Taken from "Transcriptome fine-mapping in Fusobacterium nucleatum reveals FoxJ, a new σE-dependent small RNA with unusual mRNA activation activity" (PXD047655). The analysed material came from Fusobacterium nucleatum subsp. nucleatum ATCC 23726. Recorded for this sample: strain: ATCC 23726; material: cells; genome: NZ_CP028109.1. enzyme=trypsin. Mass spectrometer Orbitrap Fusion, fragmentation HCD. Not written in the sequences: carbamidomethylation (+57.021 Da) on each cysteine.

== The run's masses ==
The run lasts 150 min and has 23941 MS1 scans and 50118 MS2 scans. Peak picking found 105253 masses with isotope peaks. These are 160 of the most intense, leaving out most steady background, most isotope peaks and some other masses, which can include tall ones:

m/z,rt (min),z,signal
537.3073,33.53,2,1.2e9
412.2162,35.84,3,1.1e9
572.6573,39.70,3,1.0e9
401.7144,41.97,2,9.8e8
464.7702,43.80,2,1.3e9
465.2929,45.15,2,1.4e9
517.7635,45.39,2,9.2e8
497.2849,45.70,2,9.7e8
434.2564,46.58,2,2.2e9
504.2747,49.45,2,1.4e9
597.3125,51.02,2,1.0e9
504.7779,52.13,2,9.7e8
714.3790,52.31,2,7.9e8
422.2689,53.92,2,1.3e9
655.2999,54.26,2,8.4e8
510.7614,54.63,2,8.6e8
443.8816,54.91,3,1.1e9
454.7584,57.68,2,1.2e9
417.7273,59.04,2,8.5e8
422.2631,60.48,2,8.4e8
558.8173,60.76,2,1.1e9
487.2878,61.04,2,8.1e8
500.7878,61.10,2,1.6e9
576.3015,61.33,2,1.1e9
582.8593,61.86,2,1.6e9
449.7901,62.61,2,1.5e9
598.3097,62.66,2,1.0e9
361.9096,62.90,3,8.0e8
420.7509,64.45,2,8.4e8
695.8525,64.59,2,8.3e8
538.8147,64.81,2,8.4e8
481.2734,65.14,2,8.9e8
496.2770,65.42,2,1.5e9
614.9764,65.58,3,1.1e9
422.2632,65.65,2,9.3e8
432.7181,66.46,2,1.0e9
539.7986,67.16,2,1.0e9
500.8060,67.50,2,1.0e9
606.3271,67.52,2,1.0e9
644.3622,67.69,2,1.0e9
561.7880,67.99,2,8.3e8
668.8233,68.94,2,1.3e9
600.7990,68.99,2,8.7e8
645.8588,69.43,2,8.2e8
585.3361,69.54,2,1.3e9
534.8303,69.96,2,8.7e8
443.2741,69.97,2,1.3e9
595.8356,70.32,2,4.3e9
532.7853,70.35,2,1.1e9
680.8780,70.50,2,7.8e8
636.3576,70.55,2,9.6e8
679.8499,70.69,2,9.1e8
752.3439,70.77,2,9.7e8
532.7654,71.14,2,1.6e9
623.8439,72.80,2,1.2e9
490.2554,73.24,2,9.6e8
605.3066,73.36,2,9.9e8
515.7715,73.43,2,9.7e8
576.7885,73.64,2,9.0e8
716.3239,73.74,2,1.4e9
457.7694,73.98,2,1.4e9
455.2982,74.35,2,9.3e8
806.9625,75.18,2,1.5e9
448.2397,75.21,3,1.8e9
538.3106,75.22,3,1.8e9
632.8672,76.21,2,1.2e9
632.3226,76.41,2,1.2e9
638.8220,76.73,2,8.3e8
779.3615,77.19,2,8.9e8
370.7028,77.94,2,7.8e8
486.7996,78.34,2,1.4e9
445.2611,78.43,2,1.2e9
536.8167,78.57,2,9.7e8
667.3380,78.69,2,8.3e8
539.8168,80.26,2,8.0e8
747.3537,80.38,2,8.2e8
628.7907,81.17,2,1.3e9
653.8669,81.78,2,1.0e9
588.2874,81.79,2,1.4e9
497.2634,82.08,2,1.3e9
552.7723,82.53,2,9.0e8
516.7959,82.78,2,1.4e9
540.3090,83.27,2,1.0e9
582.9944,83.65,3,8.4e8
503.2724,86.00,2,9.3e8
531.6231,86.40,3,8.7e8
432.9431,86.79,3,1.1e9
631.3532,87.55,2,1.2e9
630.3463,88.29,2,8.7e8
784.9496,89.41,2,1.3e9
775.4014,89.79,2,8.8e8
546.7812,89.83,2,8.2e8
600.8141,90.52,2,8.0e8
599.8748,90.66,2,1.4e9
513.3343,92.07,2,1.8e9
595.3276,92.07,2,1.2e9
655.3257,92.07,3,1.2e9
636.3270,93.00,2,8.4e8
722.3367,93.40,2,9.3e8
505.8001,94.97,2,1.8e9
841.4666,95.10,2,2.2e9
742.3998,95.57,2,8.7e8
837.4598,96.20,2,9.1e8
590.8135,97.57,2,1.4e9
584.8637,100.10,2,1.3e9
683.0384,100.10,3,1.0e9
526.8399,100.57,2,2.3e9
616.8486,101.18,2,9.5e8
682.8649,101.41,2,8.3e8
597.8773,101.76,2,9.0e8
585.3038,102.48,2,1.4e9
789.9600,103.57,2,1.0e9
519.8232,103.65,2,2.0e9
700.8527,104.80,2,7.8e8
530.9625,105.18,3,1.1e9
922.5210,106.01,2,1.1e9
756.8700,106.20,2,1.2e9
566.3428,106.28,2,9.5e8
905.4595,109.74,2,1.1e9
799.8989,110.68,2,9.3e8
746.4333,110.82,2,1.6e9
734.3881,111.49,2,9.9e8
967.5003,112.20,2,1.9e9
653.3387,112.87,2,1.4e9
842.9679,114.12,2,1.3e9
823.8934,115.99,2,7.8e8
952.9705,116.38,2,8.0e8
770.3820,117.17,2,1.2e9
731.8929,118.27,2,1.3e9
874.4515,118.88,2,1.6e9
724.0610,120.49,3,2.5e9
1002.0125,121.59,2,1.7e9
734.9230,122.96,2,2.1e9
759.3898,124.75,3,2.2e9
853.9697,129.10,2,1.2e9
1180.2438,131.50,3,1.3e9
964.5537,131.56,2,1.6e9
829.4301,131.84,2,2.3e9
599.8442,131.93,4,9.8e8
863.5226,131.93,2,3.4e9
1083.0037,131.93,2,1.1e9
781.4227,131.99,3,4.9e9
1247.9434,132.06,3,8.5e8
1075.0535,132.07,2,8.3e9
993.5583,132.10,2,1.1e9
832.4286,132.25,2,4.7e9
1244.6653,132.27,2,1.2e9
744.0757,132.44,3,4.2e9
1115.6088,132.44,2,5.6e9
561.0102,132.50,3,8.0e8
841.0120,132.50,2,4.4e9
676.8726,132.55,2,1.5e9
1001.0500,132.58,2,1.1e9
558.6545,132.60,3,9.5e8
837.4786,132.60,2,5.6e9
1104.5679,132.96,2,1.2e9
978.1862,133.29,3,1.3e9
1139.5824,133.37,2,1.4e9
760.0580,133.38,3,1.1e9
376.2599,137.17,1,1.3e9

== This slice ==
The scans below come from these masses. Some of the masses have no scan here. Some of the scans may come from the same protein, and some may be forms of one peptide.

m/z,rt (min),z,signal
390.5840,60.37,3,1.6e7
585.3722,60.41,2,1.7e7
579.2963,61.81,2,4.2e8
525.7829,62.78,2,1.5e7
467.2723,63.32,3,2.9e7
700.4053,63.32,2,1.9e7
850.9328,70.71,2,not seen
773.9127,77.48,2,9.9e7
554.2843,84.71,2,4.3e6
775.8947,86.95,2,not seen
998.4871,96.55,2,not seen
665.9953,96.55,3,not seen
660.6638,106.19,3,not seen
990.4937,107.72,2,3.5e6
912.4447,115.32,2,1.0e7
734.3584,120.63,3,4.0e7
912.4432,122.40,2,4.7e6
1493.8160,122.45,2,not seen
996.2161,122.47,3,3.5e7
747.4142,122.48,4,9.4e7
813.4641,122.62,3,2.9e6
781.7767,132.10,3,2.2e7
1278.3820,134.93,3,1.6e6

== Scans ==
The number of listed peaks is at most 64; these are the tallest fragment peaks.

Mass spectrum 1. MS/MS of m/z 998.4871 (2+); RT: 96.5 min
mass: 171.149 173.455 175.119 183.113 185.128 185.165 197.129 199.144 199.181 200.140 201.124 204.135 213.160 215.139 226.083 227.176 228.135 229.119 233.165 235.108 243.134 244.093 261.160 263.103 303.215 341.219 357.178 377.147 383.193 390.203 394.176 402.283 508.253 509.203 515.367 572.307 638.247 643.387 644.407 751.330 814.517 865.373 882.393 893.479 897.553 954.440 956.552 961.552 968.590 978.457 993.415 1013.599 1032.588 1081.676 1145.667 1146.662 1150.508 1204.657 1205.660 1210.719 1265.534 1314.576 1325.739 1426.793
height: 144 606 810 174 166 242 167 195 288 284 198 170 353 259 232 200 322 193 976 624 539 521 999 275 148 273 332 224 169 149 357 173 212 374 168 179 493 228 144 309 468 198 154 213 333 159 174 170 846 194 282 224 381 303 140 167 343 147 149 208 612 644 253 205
Putative IDs: {"DFNETDEIAM[Oxidation]GIEIVKR": 0.99}
Peak annotations: 968.590 [y9-CH4SO]; 175.119 [y1]; 235.108 [a2]; 814.517 [y7]; 1032.588 [y9]; 897.553 [y8-CH4SO]; 1081.676 [y10-CH4SO]; 263.103 [b2]; 1325.739 [y12-CH4SO]; 377.147 [b3]; 1210.719 [y11-CH4SO]; 1426.793 [y13-CH4SO]; 402.283 [y3]; 961.552 [y8]; 515.367 [y4]; 1146.662 [y10 iso1]; 303.215 [y2]; 644.407 [y5]; 1145.667 [y10]

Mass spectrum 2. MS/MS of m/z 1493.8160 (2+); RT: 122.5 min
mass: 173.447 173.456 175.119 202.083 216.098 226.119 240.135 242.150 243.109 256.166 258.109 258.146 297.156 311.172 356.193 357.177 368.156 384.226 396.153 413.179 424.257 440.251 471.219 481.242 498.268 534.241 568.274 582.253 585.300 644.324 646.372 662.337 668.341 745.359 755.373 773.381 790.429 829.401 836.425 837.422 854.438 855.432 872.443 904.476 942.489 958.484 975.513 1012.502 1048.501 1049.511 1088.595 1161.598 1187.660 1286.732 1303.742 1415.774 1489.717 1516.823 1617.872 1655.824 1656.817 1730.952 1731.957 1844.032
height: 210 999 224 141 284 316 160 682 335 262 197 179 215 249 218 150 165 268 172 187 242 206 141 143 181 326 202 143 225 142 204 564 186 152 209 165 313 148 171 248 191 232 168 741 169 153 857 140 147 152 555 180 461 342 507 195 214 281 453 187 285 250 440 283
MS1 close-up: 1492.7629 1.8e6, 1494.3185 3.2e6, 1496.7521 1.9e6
Putative IDs: {"AAIQNSTSVASLLLTTEVVIANKKEEEK": 0.99}
Peak annotations: 975.513 [y8]; 904.476 [y7]; 242.150 [int IQ]; 662.337 [y5]; 1088.595 [y9]; 1187.660 [y10]; 1617.872 [y14]; 1731.957 [y15 iso1]; 1286.732 [y11]; 243.109 [int QN]; 534.241 [y4]; 790.429 [y6]; 1844.032 [y16]; 1516.823 [y13]; 384.226 [b4]; 256.166 [b3]; 1730.952 [y15]; 585.300 [b6]; 356.193 [int IQN]; 755.373 [b8-H2O]; 568.274 [b6-NH3]; 1415.774 [y12]; 854.438 [b9-H2O]; 668.341 [b7-H2O]; 498.268 [b5]; 258.146 [y2-H2O]; 872.443 [b9]; 773.381 [b8]; 958.484 [y8-NH3]; 481.242 [b5-NH3]; 644.324 [y5-H2O]; 202.083 [int NS]; 1012.502 [b11-H2O]

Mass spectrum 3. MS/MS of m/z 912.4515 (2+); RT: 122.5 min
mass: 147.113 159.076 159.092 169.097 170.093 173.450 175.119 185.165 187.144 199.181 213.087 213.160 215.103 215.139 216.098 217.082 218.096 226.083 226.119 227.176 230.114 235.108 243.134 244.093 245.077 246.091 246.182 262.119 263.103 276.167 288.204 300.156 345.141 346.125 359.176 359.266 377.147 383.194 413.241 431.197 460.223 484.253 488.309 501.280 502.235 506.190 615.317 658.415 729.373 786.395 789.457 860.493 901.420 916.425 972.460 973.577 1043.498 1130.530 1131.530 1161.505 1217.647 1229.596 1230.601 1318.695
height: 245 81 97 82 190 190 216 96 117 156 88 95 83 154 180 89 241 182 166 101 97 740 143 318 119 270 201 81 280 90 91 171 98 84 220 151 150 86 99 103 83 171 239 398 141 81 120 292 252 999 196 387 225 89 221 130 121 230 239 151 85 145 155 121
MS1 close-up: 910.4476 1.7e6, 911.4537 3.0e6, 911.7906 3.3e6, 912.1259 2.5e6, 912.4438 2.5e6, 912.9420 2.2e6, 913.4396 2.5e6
Compared with scan 1, this peptide measures about 172.07 Da lighter. The peaks in common include that scan's b2 and b3. Moved by the same mass: that scan's y10 to 973.577 (y9 here).
Putative IDs: {"DFNETDEIAMGIEIVK": 0.90}
Peak annotations: 235.108 [a2]; 860.493 [y8]; 658.415 [y6]; 263.103 [b2]; 147.113 [y1]; 488.309 [y4]; 246.182 [y2]; 789.457 [y7]; 300.156 [int GIE]; 359.266 [y3]; 377.147 [b3]; 973.577 [y9]; 1318.695 [y12]; 431.197 [int MGIE]; 413.241 [int GIEI]; 345.141 [int NET]; 1217.647 [y11]; 346.125 [int ETD]; 506.190 [b4]

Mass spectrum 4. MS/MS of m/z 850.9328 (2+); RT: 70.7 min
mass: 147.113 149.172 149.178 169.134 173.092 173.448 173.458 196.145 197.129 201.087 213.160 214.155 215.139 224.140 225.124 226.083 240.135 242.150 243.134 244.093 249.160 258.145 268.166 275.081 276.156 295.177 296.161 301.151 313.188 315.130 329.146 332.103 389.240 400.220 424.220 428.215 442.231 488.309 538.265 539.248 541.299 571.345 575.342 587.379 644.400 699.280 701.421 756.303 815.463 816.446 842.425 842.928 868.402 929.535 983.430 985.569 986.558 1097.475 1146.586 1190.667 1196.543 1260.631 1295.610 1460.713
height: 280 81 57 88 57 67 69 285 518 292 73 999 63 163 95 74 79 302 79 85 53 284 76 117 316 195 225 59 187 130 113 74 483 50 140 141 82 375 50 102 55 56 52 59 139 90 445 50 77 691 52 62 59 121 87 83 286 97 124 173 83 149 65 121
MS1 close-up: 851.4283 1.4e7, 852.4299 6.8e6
Putative IDs: {"QIAENCGLNGGVVLEK": 0.99}
Peak annotations: 214.155 [a2]; 389.240 [y3]; 701.421 [y7]; 488.309 [y4]; 276.156 [y2]; 242.150 [b2]; 201.087 [int AE]; 258.145 [y2-H2O]; 147.113 [y1]; 296.161 [b3-NH3]; 295.177 [b3-H2O]; 313.188 [b3]; 224.140 [b2-H2O]; 428.215 [int IAEN]; 424.220 [b4-H2O]; 644.400 [y6]; 315.130 [int AEN]; 275.081 [int NC]; 539.248 [b5-NH3]; 1097.475 [b11-NH3]; 225.124 [b2-NH3]; 699.280 [b6-NH3]; 983.430 [b9-NH3]; 244.093 [int EN]; 985.569 [y10]; 1196.543 [b12-NH3]; 442.231 [b4]; 243.134 [int LE]; 815.463 [y8]; 332.103 [int NCG]; 226.083 [int EN-H2O]; 213.160 [int VL]; 1295.610 [b13-NH3]; 215.139 [int LE-CO]; 842.928 [precursor-NH3++ iso1]; 587.379 [y5]; 868.402 [b8-H2O]; 173.092 [int AE-CO]; 842.425 [precursor-NH3++]; 538.265 [b5-H2O]; 756.303 [b7-NH3]

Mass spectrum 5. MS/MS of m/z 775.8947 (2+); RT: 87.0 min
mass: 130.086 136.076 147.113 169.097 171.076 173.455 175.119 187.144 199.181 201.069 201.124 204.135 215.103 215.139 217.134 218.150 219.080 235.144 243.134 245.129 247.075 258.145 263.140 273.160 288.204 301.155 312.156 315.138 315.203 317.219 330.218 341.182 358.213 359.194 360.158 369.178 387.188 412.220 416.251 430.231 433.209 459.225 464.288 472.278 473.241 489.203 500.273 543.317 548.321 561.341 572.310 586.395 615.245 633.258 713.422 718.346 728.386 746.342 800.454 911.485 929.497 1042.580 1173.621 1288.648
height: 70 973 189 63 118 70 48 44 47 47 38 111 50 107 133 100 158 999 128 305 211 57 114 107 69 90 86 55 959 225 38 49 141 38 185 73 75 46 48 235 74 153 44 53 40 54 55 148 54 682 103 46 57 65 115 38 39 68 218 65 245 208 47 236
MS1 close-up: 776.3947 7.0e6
Putative IDs: {"YVN[Deamidated]MIESGIIDPAK": 0.99}
Peak annotations: 235.144 [a2]; 136.076 [immonium Y]; 315.203 [y3]; 245.129 [b2-H2O]; 929.497 [y9]; 1288.648 [y12]; 430.231 [y4]; 800.454 [y8]; 247.075 [int N[Deamidated]M]; 1042.580 [y10]; 147.113 [y1]; 360.158 [b3-H2O]; 219.080 [int N[Deamidated]M-CO]; 459.225 [int VN[Deamidated]MI]; 543.317 [y5]; 243.134 [int IE]; 713.422 [y7]; 263.140 [b2]; 215.139 [int IE-CO]; 218.150 [y2]; 387.188 [int IESG]; 130.086 [y1-NH3]; 911.485 [y9-H2O]; 169.097 [int PA]; 258.145 [int SGI]; 489.203 [int N[Deamidated]MIE]; 215.103 [int VN[Deamidated]]; 1173.621 [y11]; 412.220 [y4-H2O]; 201.124 [y2-NH3]

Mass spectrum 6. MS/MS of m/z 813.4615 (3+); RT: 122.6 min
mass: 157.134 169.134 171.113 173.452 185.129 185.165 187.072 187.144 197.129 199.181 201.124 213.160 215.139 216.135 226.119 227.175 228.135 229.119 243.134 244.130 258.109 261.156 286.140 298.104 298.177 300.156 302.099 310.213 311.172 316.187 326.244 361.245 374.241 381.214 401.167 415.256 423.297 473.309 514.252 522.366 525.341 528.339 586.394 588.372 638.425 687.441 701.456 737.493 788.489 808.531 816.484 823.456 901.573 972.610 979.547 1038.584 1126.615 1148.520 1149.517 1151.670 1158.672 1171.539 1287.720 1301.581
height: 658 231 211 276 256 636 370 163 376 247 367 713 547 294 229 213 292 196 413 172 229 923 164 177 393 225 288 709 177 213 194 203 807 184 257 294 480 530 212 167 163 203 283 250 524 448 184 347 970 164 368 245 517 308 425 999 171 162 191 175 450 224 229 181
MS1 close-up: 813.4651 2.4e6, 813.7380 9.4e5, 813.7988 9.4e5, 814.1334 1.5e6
Putative IDs: {"SKPVLIVADDIEGEALTTLVINK": 0.99}
Peak annotations: 1038.584 [b10]; 788.489 [y7]; 261.156 [y2]; 374.241 [y3]; 310.213 [int PVL]; 473.309 [y4]; 638.425 [b6]; 901.573 [y8]; 423.297 [int PVLI]; 1158.672 [y11]; 687.441 [y6]; 298.177 [int LTT-H2O]; 737.493 [b7]; 972.610 [y9]; 216.135 [b2]; 415.256 [int TTLV]; 302.099 [int ADD]; 586.394 [y5]; 401.167 [int VADD]; 1287.720 [y12]; 258.109 [int GEA]; 300.156 [int IEG]; 316.187 [int LTT]; 326.244 [int VLI]; 1151.670 [b11]; 244.130 [y2-NH3]; 522.366 [int PVLIV]; 286.140 [int VAD]; 808.531 [b8]; 525.341 [b5]

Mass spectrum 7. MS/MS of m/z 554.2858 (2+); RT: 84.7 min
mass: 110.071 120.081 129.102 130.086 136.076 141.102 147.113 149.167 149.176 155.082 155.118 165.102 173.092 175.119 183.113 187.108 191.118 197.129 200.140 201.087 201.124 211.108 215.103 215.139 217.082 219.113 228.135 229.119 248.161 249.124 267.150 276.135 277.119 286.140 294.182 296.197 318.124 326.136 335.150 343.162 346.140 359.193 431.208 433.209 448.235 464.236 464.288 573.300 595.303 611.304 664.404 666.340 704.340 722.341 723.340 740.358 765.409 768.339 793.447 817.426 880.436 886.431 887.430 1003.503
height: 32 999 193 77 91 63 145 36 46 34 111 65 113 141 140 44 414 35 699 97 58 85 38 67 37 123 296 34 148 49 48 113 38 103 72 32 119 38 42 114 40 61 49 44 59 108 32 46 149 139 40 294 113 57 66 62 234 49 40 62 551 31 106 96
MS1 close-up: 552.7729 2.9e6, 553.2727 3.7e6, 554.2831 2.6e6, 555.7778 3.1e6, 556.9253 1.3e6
Putative IDs: {"NIDVAFICR": 0.99}
Peak annotations: 120.081 [immonium F]; 200.140 [a2]; 880.436 [y7]; 191.118 [int AF-CO]; 228.135 [b2]; 666.340 [y5]; 765.409 [y6]; 595.303 [y4]; 175.119 [y1]; 219.113 [int AF]; 318.124 [y2-NH3]; 343.162 [b3]; 286.140 [int DVA]; 211.108 [b2-NH3]; 448.235 [y3]; 201.124 [int ID-CO]; 431.208 [y3-NH3]; 187.108 [int DV-CO]; 433.209 [int DVAF]; 335.150 [y2]; 215.103 [int DV]; 326.136 [b3-NH3]; 229.119 [int ID]

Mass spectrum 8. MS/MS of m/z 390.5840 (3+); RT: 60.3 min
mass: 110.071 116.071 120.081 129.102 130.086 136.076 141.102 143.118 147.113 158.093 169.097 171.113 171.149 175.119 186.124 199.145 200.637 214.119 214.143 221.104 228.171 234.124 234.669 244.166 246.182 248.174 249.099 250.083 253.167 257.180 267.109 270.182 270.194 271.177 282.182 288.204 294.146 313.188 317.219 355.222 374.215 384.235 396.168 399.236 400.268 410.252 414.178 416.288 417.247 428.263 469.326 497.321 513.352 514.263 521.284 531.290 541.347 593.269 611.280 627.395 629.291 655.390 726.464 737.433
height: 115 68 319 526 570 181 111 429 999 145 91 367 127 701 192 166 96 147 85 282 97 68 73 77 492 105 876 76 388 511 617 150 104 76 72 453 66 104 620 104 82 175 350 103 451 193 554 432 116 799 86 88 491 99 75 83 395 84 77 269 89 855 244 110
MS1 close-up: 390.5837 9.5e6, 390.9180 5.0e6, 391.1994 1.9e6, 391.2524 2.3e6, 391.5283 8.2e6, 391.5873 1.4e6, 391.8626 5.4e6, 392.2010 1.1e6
Putative IDs: {"LRGTLNVVAVK": 0.99}
Peak annotations: 147.113 [y1]; 655.390 [b6]; 428.263 [b4]; 317.219 [y3]; 130.086 [y1-NH3]; 129.102 [y1-H2O]; 246.182 [y2]; 513.352 [a5]; 400.268 [a4]; 416.288 [y4]; 541.347 [b5]; 253.167 [b2-NH3]; 627.395 [a6]; 410.252 [b4-H2O]; 270.182 [int VVA]; 737.433 [b7-NH3]; 270.194 [b2]; 313.188 [int NVV]; 228.171 [y2-H2O]; 271.177 [b5++]

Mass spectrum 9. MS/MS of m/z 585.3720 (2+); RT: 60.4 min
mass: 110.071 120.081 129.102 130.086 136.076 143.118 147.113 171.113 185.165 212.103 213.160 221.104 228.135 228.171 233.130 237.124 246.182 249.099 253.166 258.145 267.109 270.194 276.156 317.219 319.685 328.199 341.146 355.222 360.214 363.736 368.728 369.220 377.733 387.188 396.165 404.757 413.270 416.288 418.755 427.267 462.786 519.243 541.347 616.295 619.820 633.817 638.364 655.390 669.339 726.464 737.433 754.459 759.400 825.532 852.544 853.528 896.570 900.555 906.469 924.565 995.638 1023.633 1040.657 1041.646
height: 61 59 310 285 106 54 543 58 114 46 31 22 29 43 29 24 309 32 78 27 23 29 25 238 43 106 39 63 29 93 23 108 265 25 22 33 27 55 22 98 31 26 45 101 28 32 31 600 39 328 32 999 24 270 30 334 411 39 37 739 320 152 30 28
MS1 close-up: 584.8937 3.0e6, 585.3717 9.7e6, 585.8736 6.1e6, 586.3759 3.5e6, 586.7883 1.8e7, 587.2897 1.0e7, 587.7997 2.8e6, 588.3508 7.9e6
The same neutral mass as scan 8, at another charge and at about the same time. The peaks in common include scan 8's b2, b5, b6, y1, y2, y3 and y4.
Putative IDs: {"LRGTLNVVAVK": 0.99}
Peak annotations: 754.459 [b7]; 924.565 [b9]; 655.390 [b6]; 147.113 [y1]; 896.570 [a9]; 853.528 [b8]; 726.464 [a7]; 995.638 [a10]; 129.102 [y1-H2O]; 246.182 [y2]; 130.086 [y1-NH3]; 825.532 [a8]; 377.733 [b7++]; 317.219 [y3]; 1023.633 [b10]; 369.220 [b7-NH3++]; 328.199 [b6++]; 427.267 [b8++]; 253.166 [b2-NH3]; 171.113 [int VA]; 416.288 [y4]; 143.118 [int VA-CO]; 541.347 [b5]; 319.685 [b6-NH3++]; 228.171 [y2-H2O]; 900.555 [y9]; 737.433 [b7-NH3]; 638.364 [b6-NH3]; 462.786 [b9++]; 270.194 [b2]; 228.135 [int LN]; 368.728 [b7-H2O++]; 418.755 [b8-NH3++]

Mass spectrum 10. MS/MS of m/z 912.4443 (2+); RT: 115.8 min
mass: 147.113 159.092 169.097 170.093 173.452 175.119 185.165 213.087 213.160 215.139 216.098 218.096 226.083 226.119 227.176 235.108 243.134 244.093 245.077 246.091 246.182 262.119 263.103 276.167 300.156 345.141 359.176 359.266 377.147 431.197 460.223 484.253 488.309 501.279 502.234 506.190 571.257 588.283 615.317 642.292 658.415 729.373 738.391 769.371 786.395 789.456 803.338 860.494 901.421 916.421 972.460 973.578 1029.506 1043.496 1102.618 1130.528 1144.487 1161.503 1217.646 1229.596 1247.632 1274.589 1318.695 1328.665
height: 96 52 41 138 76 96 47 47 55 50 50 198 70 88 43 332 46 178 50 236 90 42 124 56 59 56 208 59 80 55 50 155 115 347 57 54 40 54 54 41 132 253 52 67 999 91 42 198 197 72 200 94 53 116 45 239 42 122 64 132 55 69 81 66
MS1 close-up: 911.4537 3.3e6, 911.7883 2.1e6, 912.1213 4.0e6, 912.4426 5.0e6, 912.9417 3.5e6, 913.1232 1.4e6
The same precursor as scan 3, but 7 min earlier. The peaks in common include scan 3's y3, y4, y6, y7, y8, y9, y11 and y12.
Putative IDs: {"DFNETDEIAMGIEIVK": 0.99}
Peak annotations: 235.108 [a2]; 860.494 [y8]; 658.415 [y6]; 263.103 [b2]; 488.309 [y4]; 147.113 [y1]; 973.578 [y9]; 789.456 [y7]; 246.182 [y2]; 1318.695 [y12]; 377.147 [b3]; 1217.646 [y11]; 300.156 [int GIE]; 359.266 [y3]; 345.141 [int NET]; 431.197 [int MGIE]; 506.190 [b4]; 1102.618 [y10]

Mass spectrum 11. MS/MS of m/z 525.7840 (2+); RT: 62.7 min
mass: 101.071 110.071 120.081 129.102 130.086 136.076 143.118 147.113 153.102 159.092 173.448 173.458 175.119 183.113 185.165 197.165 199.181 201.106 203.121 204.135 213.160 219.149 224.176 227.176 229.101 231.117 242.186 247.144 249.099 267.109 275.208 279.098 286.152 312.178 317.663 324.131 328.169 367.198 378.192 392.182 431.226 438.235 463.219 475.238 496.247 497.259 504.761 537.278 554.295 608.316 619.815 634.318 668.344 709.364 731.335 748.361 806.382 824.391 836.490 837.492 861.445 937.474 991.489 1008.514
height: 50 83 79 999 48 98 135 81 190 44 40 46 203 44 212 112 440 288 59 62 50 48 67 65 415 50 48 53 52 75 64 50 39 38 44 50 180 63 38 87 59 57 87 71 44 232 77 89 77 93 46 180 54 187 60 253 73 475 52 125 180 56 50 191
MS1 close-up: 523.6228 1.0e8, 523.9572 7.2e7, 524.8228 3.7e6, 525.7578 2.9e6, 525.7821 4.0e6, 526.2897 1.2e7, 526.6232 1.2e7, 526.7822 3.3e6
Putative IDs: {"LIDTASFQR": 0.99}
Peak annotations: 824.391 [y7]; 199.181 [a2]; 175.119 [y1]; 709.364 [y6]; 608.316 [y5]; 537.278 [y4]; 120.081 [immonium F]; 806.382 [y7-H2O]; 227.176 [b2]; 937.474 [y8]; 101.071 [immonium Q]; 286.152 [y2-NH3]
Probable second peptide in the scan: KIPMVFLNHGQHR, 3+, precursor 526.29. Ions: 242.186 [b2]; 312.178 [y2]; 497.259 [y4]; 634.318 [y5]; 748.361 [y6]; 861.445 [y7]; 1008.514 [y8]

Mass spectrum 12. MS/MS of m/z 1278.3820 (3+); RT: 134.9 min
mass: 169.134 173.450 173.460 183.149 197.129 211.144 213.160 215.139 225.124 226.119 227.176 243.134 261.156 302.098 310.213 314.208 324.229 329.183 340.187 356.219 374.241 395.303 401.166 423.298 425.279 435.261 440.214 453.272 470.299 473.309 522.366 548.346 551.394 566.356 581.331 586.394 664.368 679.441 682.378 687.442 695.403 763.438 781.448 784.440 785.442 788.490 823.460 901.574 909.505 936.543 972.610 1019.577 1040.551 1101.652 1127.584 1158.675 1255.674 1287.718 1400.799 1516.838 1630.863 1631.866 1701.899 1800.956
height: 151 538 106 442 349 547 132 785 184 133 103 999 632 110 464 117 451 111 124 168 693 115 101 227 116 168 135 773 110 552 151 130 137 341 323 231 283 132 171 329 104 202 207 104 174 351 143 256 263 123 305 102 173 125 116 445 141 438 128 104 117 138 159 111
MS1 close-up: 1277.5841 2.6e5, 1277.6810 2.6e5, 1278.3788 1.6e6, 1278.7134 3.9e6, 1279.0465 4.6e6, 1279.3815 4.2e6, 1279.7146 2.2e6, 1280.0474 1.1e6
Against scan 6, this peptide measures about 1394.76 Da heavier. Recurring here: that scan's y4, y5, y6, y7, y8, y9, y11 and y12.
Putative IDs: {"ELLPLLEQTVQMSKPVLIVADDIEGEALTTLVINK": 0.99}
Peak annotations: 243.134 [b2]; 215.139 [a2]; 453.272 [b4]; 374.241 [y3]; 261.156 [y2]; 473.309 [y4]; 211.144 [int LP]; 310.213 [int PVL]; 324.229 [int LLP]; 1158.675 [y11]; 183.149 [int LP-CO]; 1287.718 [y12]; 788.490 [y7]; 197.129 [int PV]; 566.356 [b5]; 687.442 [y6]; 581.331 [int PLLEQ]; 972.610 [y9]; 901.574 [y8]; 586.394 [y5]; 423.298 [int PVLI]; 225.124 [b2-H2O]; 682.378 [int PLLEQT]; 435.261 [b4-H2O]; 356.219 [b3]; 1701.899 [y16]; 169.134 [int PV-CO]; 522.366 [int PVLIV]; 1631.866 [y15 iso1]; 679.441 [b6]; 213.160 [int VL]; 548.346 [b5-H2O]; 1400.799 [y13]; 1101.652 [y10]; 936.543 [b8]; 1630.863 [y15]; 314.208 [int TLV]; 425.279 [a4]; 329.183 [int QTV]; 1800.956 [y17]; 302.098 [int ADD]; 227.176 [int LL]; 1019.577 [b9-H2O]; 401.166 [int VADD]

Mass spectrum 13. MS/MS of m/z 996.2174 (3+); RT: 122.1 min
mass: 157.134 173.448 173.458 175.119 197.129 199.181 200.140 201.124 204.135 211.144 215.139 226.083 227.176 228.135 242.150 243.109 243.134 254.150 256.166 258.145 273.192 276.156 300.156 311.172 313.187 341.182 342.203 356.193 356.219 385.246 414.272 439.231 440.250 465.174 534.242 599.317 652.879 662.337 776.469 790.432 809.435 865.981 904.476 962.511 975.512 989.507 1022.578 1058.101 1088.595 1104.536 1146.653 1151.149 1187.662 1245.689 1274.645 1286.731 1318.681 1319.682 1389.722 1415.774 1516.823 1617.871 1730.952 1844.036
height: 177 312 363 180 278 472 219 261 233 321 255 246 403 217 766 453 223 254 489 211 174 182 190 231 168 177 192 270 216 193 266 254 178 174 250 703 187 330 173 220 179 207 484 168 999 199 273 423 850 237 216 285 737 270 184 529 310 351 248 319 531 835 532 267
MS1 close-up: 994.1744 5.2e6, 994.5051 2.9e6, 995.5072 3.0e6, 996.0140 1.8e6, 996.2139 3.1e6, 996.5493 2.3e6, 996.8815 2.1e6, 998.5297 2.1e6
The same neutral mass as scan 2, at another charge and at about the same time. Recurring here: scan 2's y9, y10, y11, y12, y13, y14, y15 and y16.
Putative IDs: {"AAIQNSTSVASLLLTTEVVIANKKEEEK": 0.99}
Peak annotations: 975.512 [y8]; 1088.595 [y9]; 1617.871 [y14]; 242.150 [int IQ]; 1187.662 [y10]; 1730.952 [y15]; 1516.823 [y13]; 1286.731 [y11]; 256.166 [b3]; 904.476 [y7]; 199.181 [int LL-CO]; 243.109 [int QN]; 1058.101 [y19++]; 227.176 [int LL]; 662.337 [y5]; 1415.774 [y12]; 1151.149 [y21++]; 197.129 [int LT-H2O]; 1022.578 [y18++]; 356.193 [int IQN]; 1844.036 [y16]; 201.124 [int SL]; 215.139 [int LT]; 534.242 [y4]; 790.432 [y6]; 258.145 [y2-H2O]; 865.981 [y15++]; 385.246 [int ASLL]; 276.156 [y2]; 809.435 [y14++]; 313.187 [int AIQ]

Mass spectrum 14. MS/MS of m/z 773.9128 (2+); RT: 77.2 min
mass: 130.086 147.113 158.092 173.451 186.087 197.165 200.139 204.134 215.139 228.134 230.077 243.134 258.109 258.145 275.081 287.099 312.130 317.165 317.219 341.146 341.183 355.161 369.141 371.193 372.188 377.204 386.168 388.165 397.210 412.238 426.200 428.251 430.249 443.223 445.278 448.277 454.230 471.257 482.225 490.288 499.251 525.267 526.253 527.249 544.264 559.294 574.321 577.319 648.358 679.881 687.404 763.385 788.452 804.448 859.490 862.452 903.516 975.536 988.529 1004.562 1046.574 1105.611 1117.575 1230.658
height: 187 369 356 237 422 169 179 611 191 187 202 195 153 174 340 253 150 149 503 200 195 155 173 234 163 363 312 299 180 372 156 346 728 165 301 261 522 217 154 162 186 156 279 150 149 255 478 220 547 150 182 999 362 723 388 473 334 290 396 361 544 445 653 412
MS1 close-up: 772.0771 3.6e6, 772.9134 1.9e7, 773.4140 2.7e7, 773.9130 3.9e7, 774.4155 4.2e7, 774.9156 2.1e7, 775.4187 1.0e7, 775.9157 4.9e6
Putative IDs: {"GMKLEEATIEQLGK": 0.99}
Peak annotations: 430.249 [b4]; 1117.575 [y10]; 204.134 [y2]; 317.219 [y3]; 574.321 [y5]; 1230.658 [y11]; 988.529 [y9]; 859.490 [y8]; 412.238 [b4-H2O]; 147.113 [y1]; 788.452 [y7]; 428.251 [y4-NH3]; 445.278 [y4]; 559.294 [b5]; 371.193 [int IEQ]; 130.086 [y1-NH3]; 687.404 [y6]; 679.881 [y12++]; 317.165 [b3]
Probable second peptide in the scan: NASGLTTVGGIETSIK, 2+, precursor 774.42. Ions: 186.087 [b2]; 443.223 [b5]; 448.277 [y4]; 577.319 [y5]; 804.448 [y8]; 903.516 [y9]; 1004.562 [y10]; 1105.611 [y11]

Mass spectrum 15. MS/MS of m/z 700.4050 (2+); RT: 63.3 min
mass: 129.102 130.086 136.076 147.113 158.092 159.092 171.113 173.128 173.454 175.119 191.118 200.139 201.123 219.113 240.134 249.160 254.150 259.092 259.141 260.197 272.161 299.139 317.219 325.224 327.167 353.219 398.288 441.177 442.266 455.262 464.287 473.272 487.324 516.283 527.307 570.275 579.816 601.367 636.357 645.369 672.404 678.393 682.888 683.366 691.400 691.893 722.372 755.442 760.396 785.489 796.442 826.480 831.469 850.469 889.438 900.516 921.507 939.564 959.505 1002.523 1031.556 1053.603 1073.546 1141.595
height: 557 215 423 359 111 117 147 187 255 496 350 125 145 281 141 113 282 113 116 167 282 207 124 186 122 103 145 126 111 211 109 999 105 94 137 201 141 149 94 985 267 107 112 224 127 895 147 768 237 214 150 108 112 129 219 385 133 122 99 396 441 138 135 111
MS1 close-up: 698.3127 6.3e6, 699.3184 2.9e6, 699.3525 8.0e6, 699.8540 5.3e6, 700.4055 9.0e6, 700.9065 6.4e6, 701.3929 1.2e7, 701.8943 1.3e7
Putative IDs: {"KLRIEDALNATR": 0.99}
Peak annotations: 645.369 [y6]; 691.893 [precursor-NH3++]; 755.442 [b6]; 175.119 [y1]; 1002.523 [y9]; 760.396 [y7]; 889.438 [y8]; 398.288 [b3]; 579.816 [y10++]; 1053.603 [b9]; 527.307 [b9++]; 691.400 [precursor-H2O++]; 939.564 [b8]; 259.141 [y2-NH3]; 1141.595 [y10-NH3]; 158.092 [y1-NH3]; 826.480 [b7]; 636.357 [y11++]
Probable second peptide in the scan: LGTVMDIAKPGTAK, 2+, precursor 701.39. Ions: 147.113 [y1]; 171.113 [b2]; 272.161 [b3]; 473.272 [y5]; 601.367 [y6]; 672.404 [y7]; 785.489 [y8]; 900.516 [y9]; 1031.556 [y10]

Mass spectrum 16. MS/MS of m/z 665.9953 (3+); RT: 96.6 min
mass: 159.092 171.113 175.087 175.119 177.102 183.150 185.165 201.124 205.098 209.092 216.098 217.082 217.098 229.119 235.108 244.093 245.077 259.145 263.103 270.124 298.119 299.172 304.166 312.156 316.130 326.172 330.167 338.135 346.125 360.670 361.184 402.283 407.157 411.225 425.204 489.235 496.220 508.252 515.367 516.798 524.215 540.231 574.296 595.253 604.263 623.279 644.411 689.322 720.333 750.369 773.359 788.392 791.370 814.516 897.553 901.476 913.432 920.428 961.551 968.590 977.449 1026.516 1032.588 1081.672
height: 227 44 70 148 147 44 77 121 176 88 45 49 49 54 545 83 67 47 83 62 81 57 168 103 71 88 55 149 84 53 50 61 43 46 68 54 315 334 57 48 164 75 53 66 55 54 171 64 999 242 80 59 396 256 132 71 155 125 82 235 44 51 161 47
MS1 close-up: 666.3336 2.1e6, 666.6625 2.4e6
Same neutral mass as scan 1, in a different charge state and at about the same time. Shared peaks include scan 1's b2, y1, y3, y4, y5, y7, y8 and y9.
Putative IDs: {"DFNETDEIAM[Oxidation]GIEIVKR": 0.99}
Peak annotations: 235.108 [a2]; 814.516 [y7]; 968.590 [y9-CH4SO]; 644.411 [y5]; 1032.588 [y9]; 175.119 [y1]; 897.553 [y8-CH4SO]; 346.125 [int ETD]; 263.103 [b2]; 961.551 [y8]; 402.283 [y3]; 515.367 [y4]; 516.798 [y9++]; 1081.672 [y10-CH4SO]
Probable second peptide in the scan: QPEWAPDFGER, 2+, precursor 666.30. Ions: 361.184 [y3]; 508.252 [y4]; 623.279 [y5]; 720.333 [y6]; 791.370 [y7]; 977.449 [y8]

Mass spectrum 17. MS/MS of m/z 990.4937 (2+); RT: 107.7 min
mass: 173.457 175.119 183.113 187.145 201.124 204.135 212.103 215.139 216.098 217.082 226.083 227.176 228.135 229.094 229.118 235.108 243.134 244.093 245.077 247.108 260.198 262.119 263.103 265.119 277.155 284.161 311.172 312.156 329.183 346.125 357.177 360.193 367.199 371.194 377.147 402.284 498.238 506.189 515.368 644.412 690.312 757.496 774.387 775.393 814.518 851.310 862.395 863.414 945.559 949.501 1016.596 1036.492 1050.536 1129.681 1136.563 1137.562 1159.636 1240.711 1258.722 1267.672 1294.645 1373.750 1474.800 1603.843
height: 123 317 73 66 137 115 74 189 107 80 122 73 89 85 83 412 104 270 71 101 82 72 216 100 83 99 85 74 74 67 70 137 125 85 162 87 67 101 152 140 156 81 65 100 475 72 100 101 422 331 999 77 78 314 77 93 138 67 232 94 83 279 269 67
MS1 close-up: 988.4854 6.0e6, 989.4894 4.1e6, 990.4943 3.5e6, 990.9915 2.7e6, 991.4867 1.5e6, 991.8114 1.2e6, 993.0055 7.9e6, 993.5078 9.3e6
Compared with scan 1, this peptide measures about 15.99 Da lighter. Recurring here: that scan's b2, b3, y1, y3, y4, y5 and y7. Shifted by that mass: that scan's y8 to 945.559, y9 to 1016.596, y10 to 1129.681.
Putative IDs: {"DFNETDEIAMGIEIVKR": 0.99}
Peak annotations: 1016.596 [y9]; 814.518 [y7]; 945.559 [y8]; 235.108 [a2]; 175.119 [y1]; 1129.681 [y10]; 1373.750 [y12]; 244.093 [int NE]; 1474.800 [y13]; 1258.722 [y11]; 263.103 [b2]; 215.139 [int EI-CO]; 377.147 [b3]; 515.368 [y4]; 644.412 [y5]; 226.083 [int NE-H2O]; 216.098 [int NE-CO]; 243.134 [int EI]; 506.189 [b4]; 402.284 [y3]; 757.496 [y6]; 217.082 [int TD]; 851.310 [b7]; 262.119 [int FN]; 245.077 [int DE]; 1240.711 [y11-H2O]; 346.125 [int ETD]; 1603.843 [y14]

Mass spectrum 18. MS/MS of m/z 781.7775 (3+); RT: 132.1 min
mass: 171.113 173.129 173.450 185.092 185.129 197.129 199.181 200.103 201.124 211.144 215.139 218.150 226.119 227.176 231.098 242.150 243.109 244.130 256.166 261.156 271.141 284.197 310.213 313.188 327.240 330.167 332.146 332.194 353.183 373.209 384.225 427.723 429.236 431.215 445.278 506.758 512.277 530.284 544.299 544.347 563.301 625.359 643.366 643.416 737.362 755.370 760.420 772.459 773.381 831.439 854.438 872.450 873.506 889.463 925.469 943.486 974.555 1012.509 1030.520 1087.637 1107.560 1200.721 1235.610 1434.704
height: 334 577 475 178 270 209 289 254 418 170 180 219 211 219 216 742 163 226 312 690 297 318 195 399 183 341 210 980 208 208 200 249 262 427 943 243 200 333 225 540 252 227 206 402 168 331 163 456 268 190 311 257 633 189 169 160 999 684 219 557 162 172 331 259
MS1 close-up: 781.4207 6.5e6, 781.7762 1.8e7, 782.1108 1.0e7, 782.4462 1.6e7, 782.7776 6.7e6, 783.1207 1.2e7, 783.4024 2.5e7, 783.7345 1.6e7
Compared with scan 2, the neutral mass is about 643.31 Da lighter. The peaks in common include that scan's b3, b4, b8 and b9. Shifted by that mass: scan 2's y9 to 445.278 (y4 here), y10 to 544.347 (y5 here), y11 to 643.416 (y6 here), y12 to 772.459 (y7 here), y13 to 873.506 (y8 here).
Putative IDs: {"AAIQNSTSVASLLLTTEVVIANK": 0.99}
Peak annotations: 974.555 [y9]; 332.194 [y3]; 445.278 [y4]; 242.150 [int IQ]; 261.156 [y2]; 1012.509 [b11-H2O]; 873.506 [y8]; 173.129 [int SL-CO]; 1087.637 [y10]; 544.347 [y5]; 772.459 [y7]; 431.215 [int TTEV]; 201.124 [int SL]; 643.416 [y6]; 313.188 [int AIQ]; 330.167 [int TEV]; 755.370 [b8-H2O]; 256.166 [b3]; 854.438 [b9-H2O]; 199.181 [int LL-CO]; 185.129 [int AI]; 773.381 [b8]; 429.236 [int TEVV]; 872.450 [b9]; 244.130 [y2-NH3]; 227.176 [int LL]; 1030.520 [b11]; 231.098 [int TE]; 332.146 [int TTE]; 197.129 [int LT-H2O]; 384.225 [b4]; 215.139 [int LT]; 1200.721 [y11]; 925.469 [b10-H2O]; 243.109 [int QN]; 943.486 [b10]
Probable second peptide in the scan: IGIAAQALGIAQGAFEHALEYAK, 3+, precursor 781.42. Ions: 171.113 [b2]; 218.150 [y2]; 284.197 [b3]; 831.439 [y7]; 1235.610 [y11]; 1434.704 [y13]

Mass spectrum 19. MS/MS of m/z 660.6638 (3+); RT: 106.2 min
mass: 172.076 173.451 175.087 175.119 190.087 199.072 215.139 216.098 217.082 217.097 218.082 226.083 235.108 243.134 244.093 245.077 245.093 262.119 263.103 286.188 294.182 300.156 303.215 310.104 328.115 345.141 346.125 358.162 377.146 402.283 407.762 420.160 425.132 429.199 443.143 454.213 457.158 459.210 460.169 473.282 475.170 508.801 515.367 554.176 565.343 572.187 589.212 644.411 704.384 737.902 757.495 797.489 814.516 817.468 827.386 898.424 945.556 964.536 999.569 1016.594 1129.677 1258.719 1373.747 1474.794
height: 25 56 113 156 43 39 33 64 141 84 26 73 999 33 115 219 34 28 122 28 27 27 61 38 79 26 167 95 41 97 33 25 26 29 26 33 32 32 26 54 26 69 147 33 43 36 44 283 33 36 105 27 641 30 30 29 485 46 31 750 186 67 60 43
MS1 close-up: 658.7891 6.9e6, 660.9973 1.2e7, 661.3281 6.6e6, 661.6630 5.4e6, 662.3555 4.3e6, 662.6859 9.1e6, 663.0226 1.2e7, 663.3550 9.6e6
Same neutral mass as scan 17, at another charge, but 2 min earlier. The peaks in common include that scan's y6, y7, y8, y9, y10, y11, y12 and y13.
Putative IDs: {"DFNETDEIAMGIEIVKR": 0.99}
Peak annotations: 235.108 [a2]; 1016.594 [y9]; 814.516 [y7]; 945.556 [y8]; 644.411 [y5]; 245.077 [int DE]; 1129.677 [y10]; 346.125 [int ETD]; 175.119 [y1]; 515.367 [y4]; 217.082 [int TD]; 263.103 [b2]; 244.093 [int NE]; 757.495 [y6]; 402.283 [y3]; 358.162 [int DEI]; 328.115 [int ETD-H2O]; 226.083 [int NE-H2O]; 508.801 [y9++]; 1258.719 [y11]; 216.098 [int NE-CO]; 303.215 [y2]; 1373.747 [y12]; 473.282 [y8++]; 565.343 [y10++]; 1474.794 [y13]; 377.146 [b3]; 199.072 [int TD-H2O]; 737.902 [y13++]; 245.093 [b2-H2O]; 243.134 [int EI]; 407.762 [y7++]; 215.139 [int EI-CO]; 459.210 [int TDEI]; 999.569 [y9-NH3]; 429.199 [int DEIA]; 262.119 [int FN]; 286.188 [y2-NH3]; 797.489 [y7-NH3]; 300.156 [int GIE]; 345.141 [int NET]; 475.170 [int ETDE]; 460.169 [int NETD]

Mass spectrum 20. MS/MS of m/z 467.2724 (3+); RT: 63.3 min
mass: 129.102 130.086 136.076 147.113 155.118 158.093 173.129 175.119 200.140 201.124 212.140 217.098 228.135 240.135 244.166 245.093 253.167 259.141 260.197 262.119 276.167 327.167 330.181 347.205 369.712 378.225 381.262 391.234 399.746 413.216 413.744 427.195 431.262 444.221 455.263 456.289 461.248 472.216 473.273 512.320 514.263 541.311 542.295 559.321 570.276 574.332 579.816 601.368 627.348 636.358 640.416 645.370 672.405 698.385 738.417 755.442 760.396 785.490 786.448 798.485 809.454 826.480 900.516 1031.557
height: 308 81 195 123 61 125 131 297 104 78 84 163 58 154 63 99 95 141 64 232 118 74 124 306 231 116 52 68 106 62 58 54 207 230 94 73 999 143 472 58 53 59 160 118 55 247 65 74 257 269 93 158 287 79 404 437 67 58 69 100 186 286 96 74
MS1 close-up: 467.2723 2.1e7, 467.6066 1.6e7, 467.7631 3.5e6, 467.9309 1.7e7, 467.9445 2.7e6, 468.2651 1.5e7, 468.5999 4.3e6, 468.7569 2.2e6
The same neutral mass as scan 15, at another charge and at about the same time. Recurring here: that scan's b6, b7, y1, y6, y7, y10++ and y11++.
Putative IDs: {"KLRIEDALNATR": 0.99}
Peak annotations: 461.248 [y4]; 755.442 [b6]; 738.417 [b6-NH3]; 347.205 [y3]; 175.119 [y1]; 826.480 [b7]; 636.358 [y11++]; 574.332 [y5]; 369.712 [b6-NH3++]; 444.221 [y4-NH3]; 809.454 [b7-NH3]; 645.370 [y6]; 259.141 [y2-NH3]; 158.093 [y1-NH3]; 330.181 [y3-NH3]; 276.167 [y2]; 378.225 [b6++]; 200.140 [int LN-CO]; 798.485 [a7]; 640.416 [b5]; 760.396 [y7]; 579.816 [y10++]; 512.320 [int LRIE]; 413.744 [b7++]; 228.135 [int LN]; 514.263 [int RIED]; 381.262 [b3-NH3]
Probable second peptide in the scan: LGTVMDIAKPGTAK, 3+, precursor 467.93. Ions: 147.113 [y1]; 473.273 [y5]; 601.368 [y6]; 672.405 [y7]; 785.490 [y8]; 900.516 [y9]; 1031.557 [y10]

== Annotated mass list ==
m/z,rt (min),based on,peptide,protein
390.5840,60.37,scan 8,LRGTLNVVAVK,groEL
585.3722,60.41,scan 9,LRGTLNVVAVK,groEL
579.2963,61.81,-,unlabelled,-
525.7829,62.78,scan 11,LIDTASFQR,Putative dGTPase (D5RAB4)
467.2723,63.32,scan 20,KLRIEDALNATR,groEL
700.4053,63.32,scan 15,KLRIEDALNATR,groEL
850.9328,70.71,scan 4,QIAENCGLNGGVVLEK,groEL
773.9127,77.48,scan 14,GMKLEEATIEQLGK,groEL
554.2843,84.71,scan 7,NIDVAFICR,Putative dGTPase (D5RAB4)
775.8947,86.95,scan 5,YVN[Deamidated]MIESGIIDPAK,groEL
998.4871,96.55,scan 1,DFNETDEIAM[Oxidation]GIEIVKR,groEL
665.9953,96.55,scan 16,DFNETDEIAM[Oxidation]GIEIVKR,groEL
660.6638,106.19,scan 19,DFNETDEIAMGIEIVKR,groEL
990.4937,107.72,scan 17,DFNETDEIAMGIEIVKR,groEL
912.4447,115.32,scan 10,DFNETDEIAMGIEIVK,groEL
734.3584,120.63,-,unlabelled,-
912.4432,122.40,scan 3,DFNETDEIAMGIEIVK,groEL
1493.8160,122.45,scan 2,AAIQNSTSVASLLLTTEVVIANKKEEEK,groEL
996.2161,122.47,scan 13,AAIQNSTSVASLLLTTEVVIANKKEEEK,groEL
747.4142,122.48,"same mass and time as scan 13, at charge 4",AAIQNSTSVASLLLTTEVVIANKKEEEK,groEL
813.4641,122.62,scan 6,SKPVLIVADDIEGEALTTLVINK,groEL
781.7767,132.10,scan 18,AAIQNSTSVASLLLTTEVVIANK,groEL
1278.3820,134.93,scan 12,ELLPLLEQTVQMSKPVLIVADDIEGEALTTLVINK,groEL

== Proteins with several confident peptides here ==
- Scans 1, 2, 3, 4, 5, 6, 8, 9, 10, 12, 13, 14, 15, 16, 17, 18, 19 and 20: 11 peptides of Chaperonin GroEL (groEL, Q8R5X7). These scans cover residues 230-275, 304-317, 391-402, 426-442, 450-465, 482-495 and 499-526 of its 539 residues.
- Scans 7 and 11: 2 peptides of Putative dGTPase (HMPREF0397_0149, D5RAB4). These scans cover residues 23-31 and 169-177 of its 485 residues.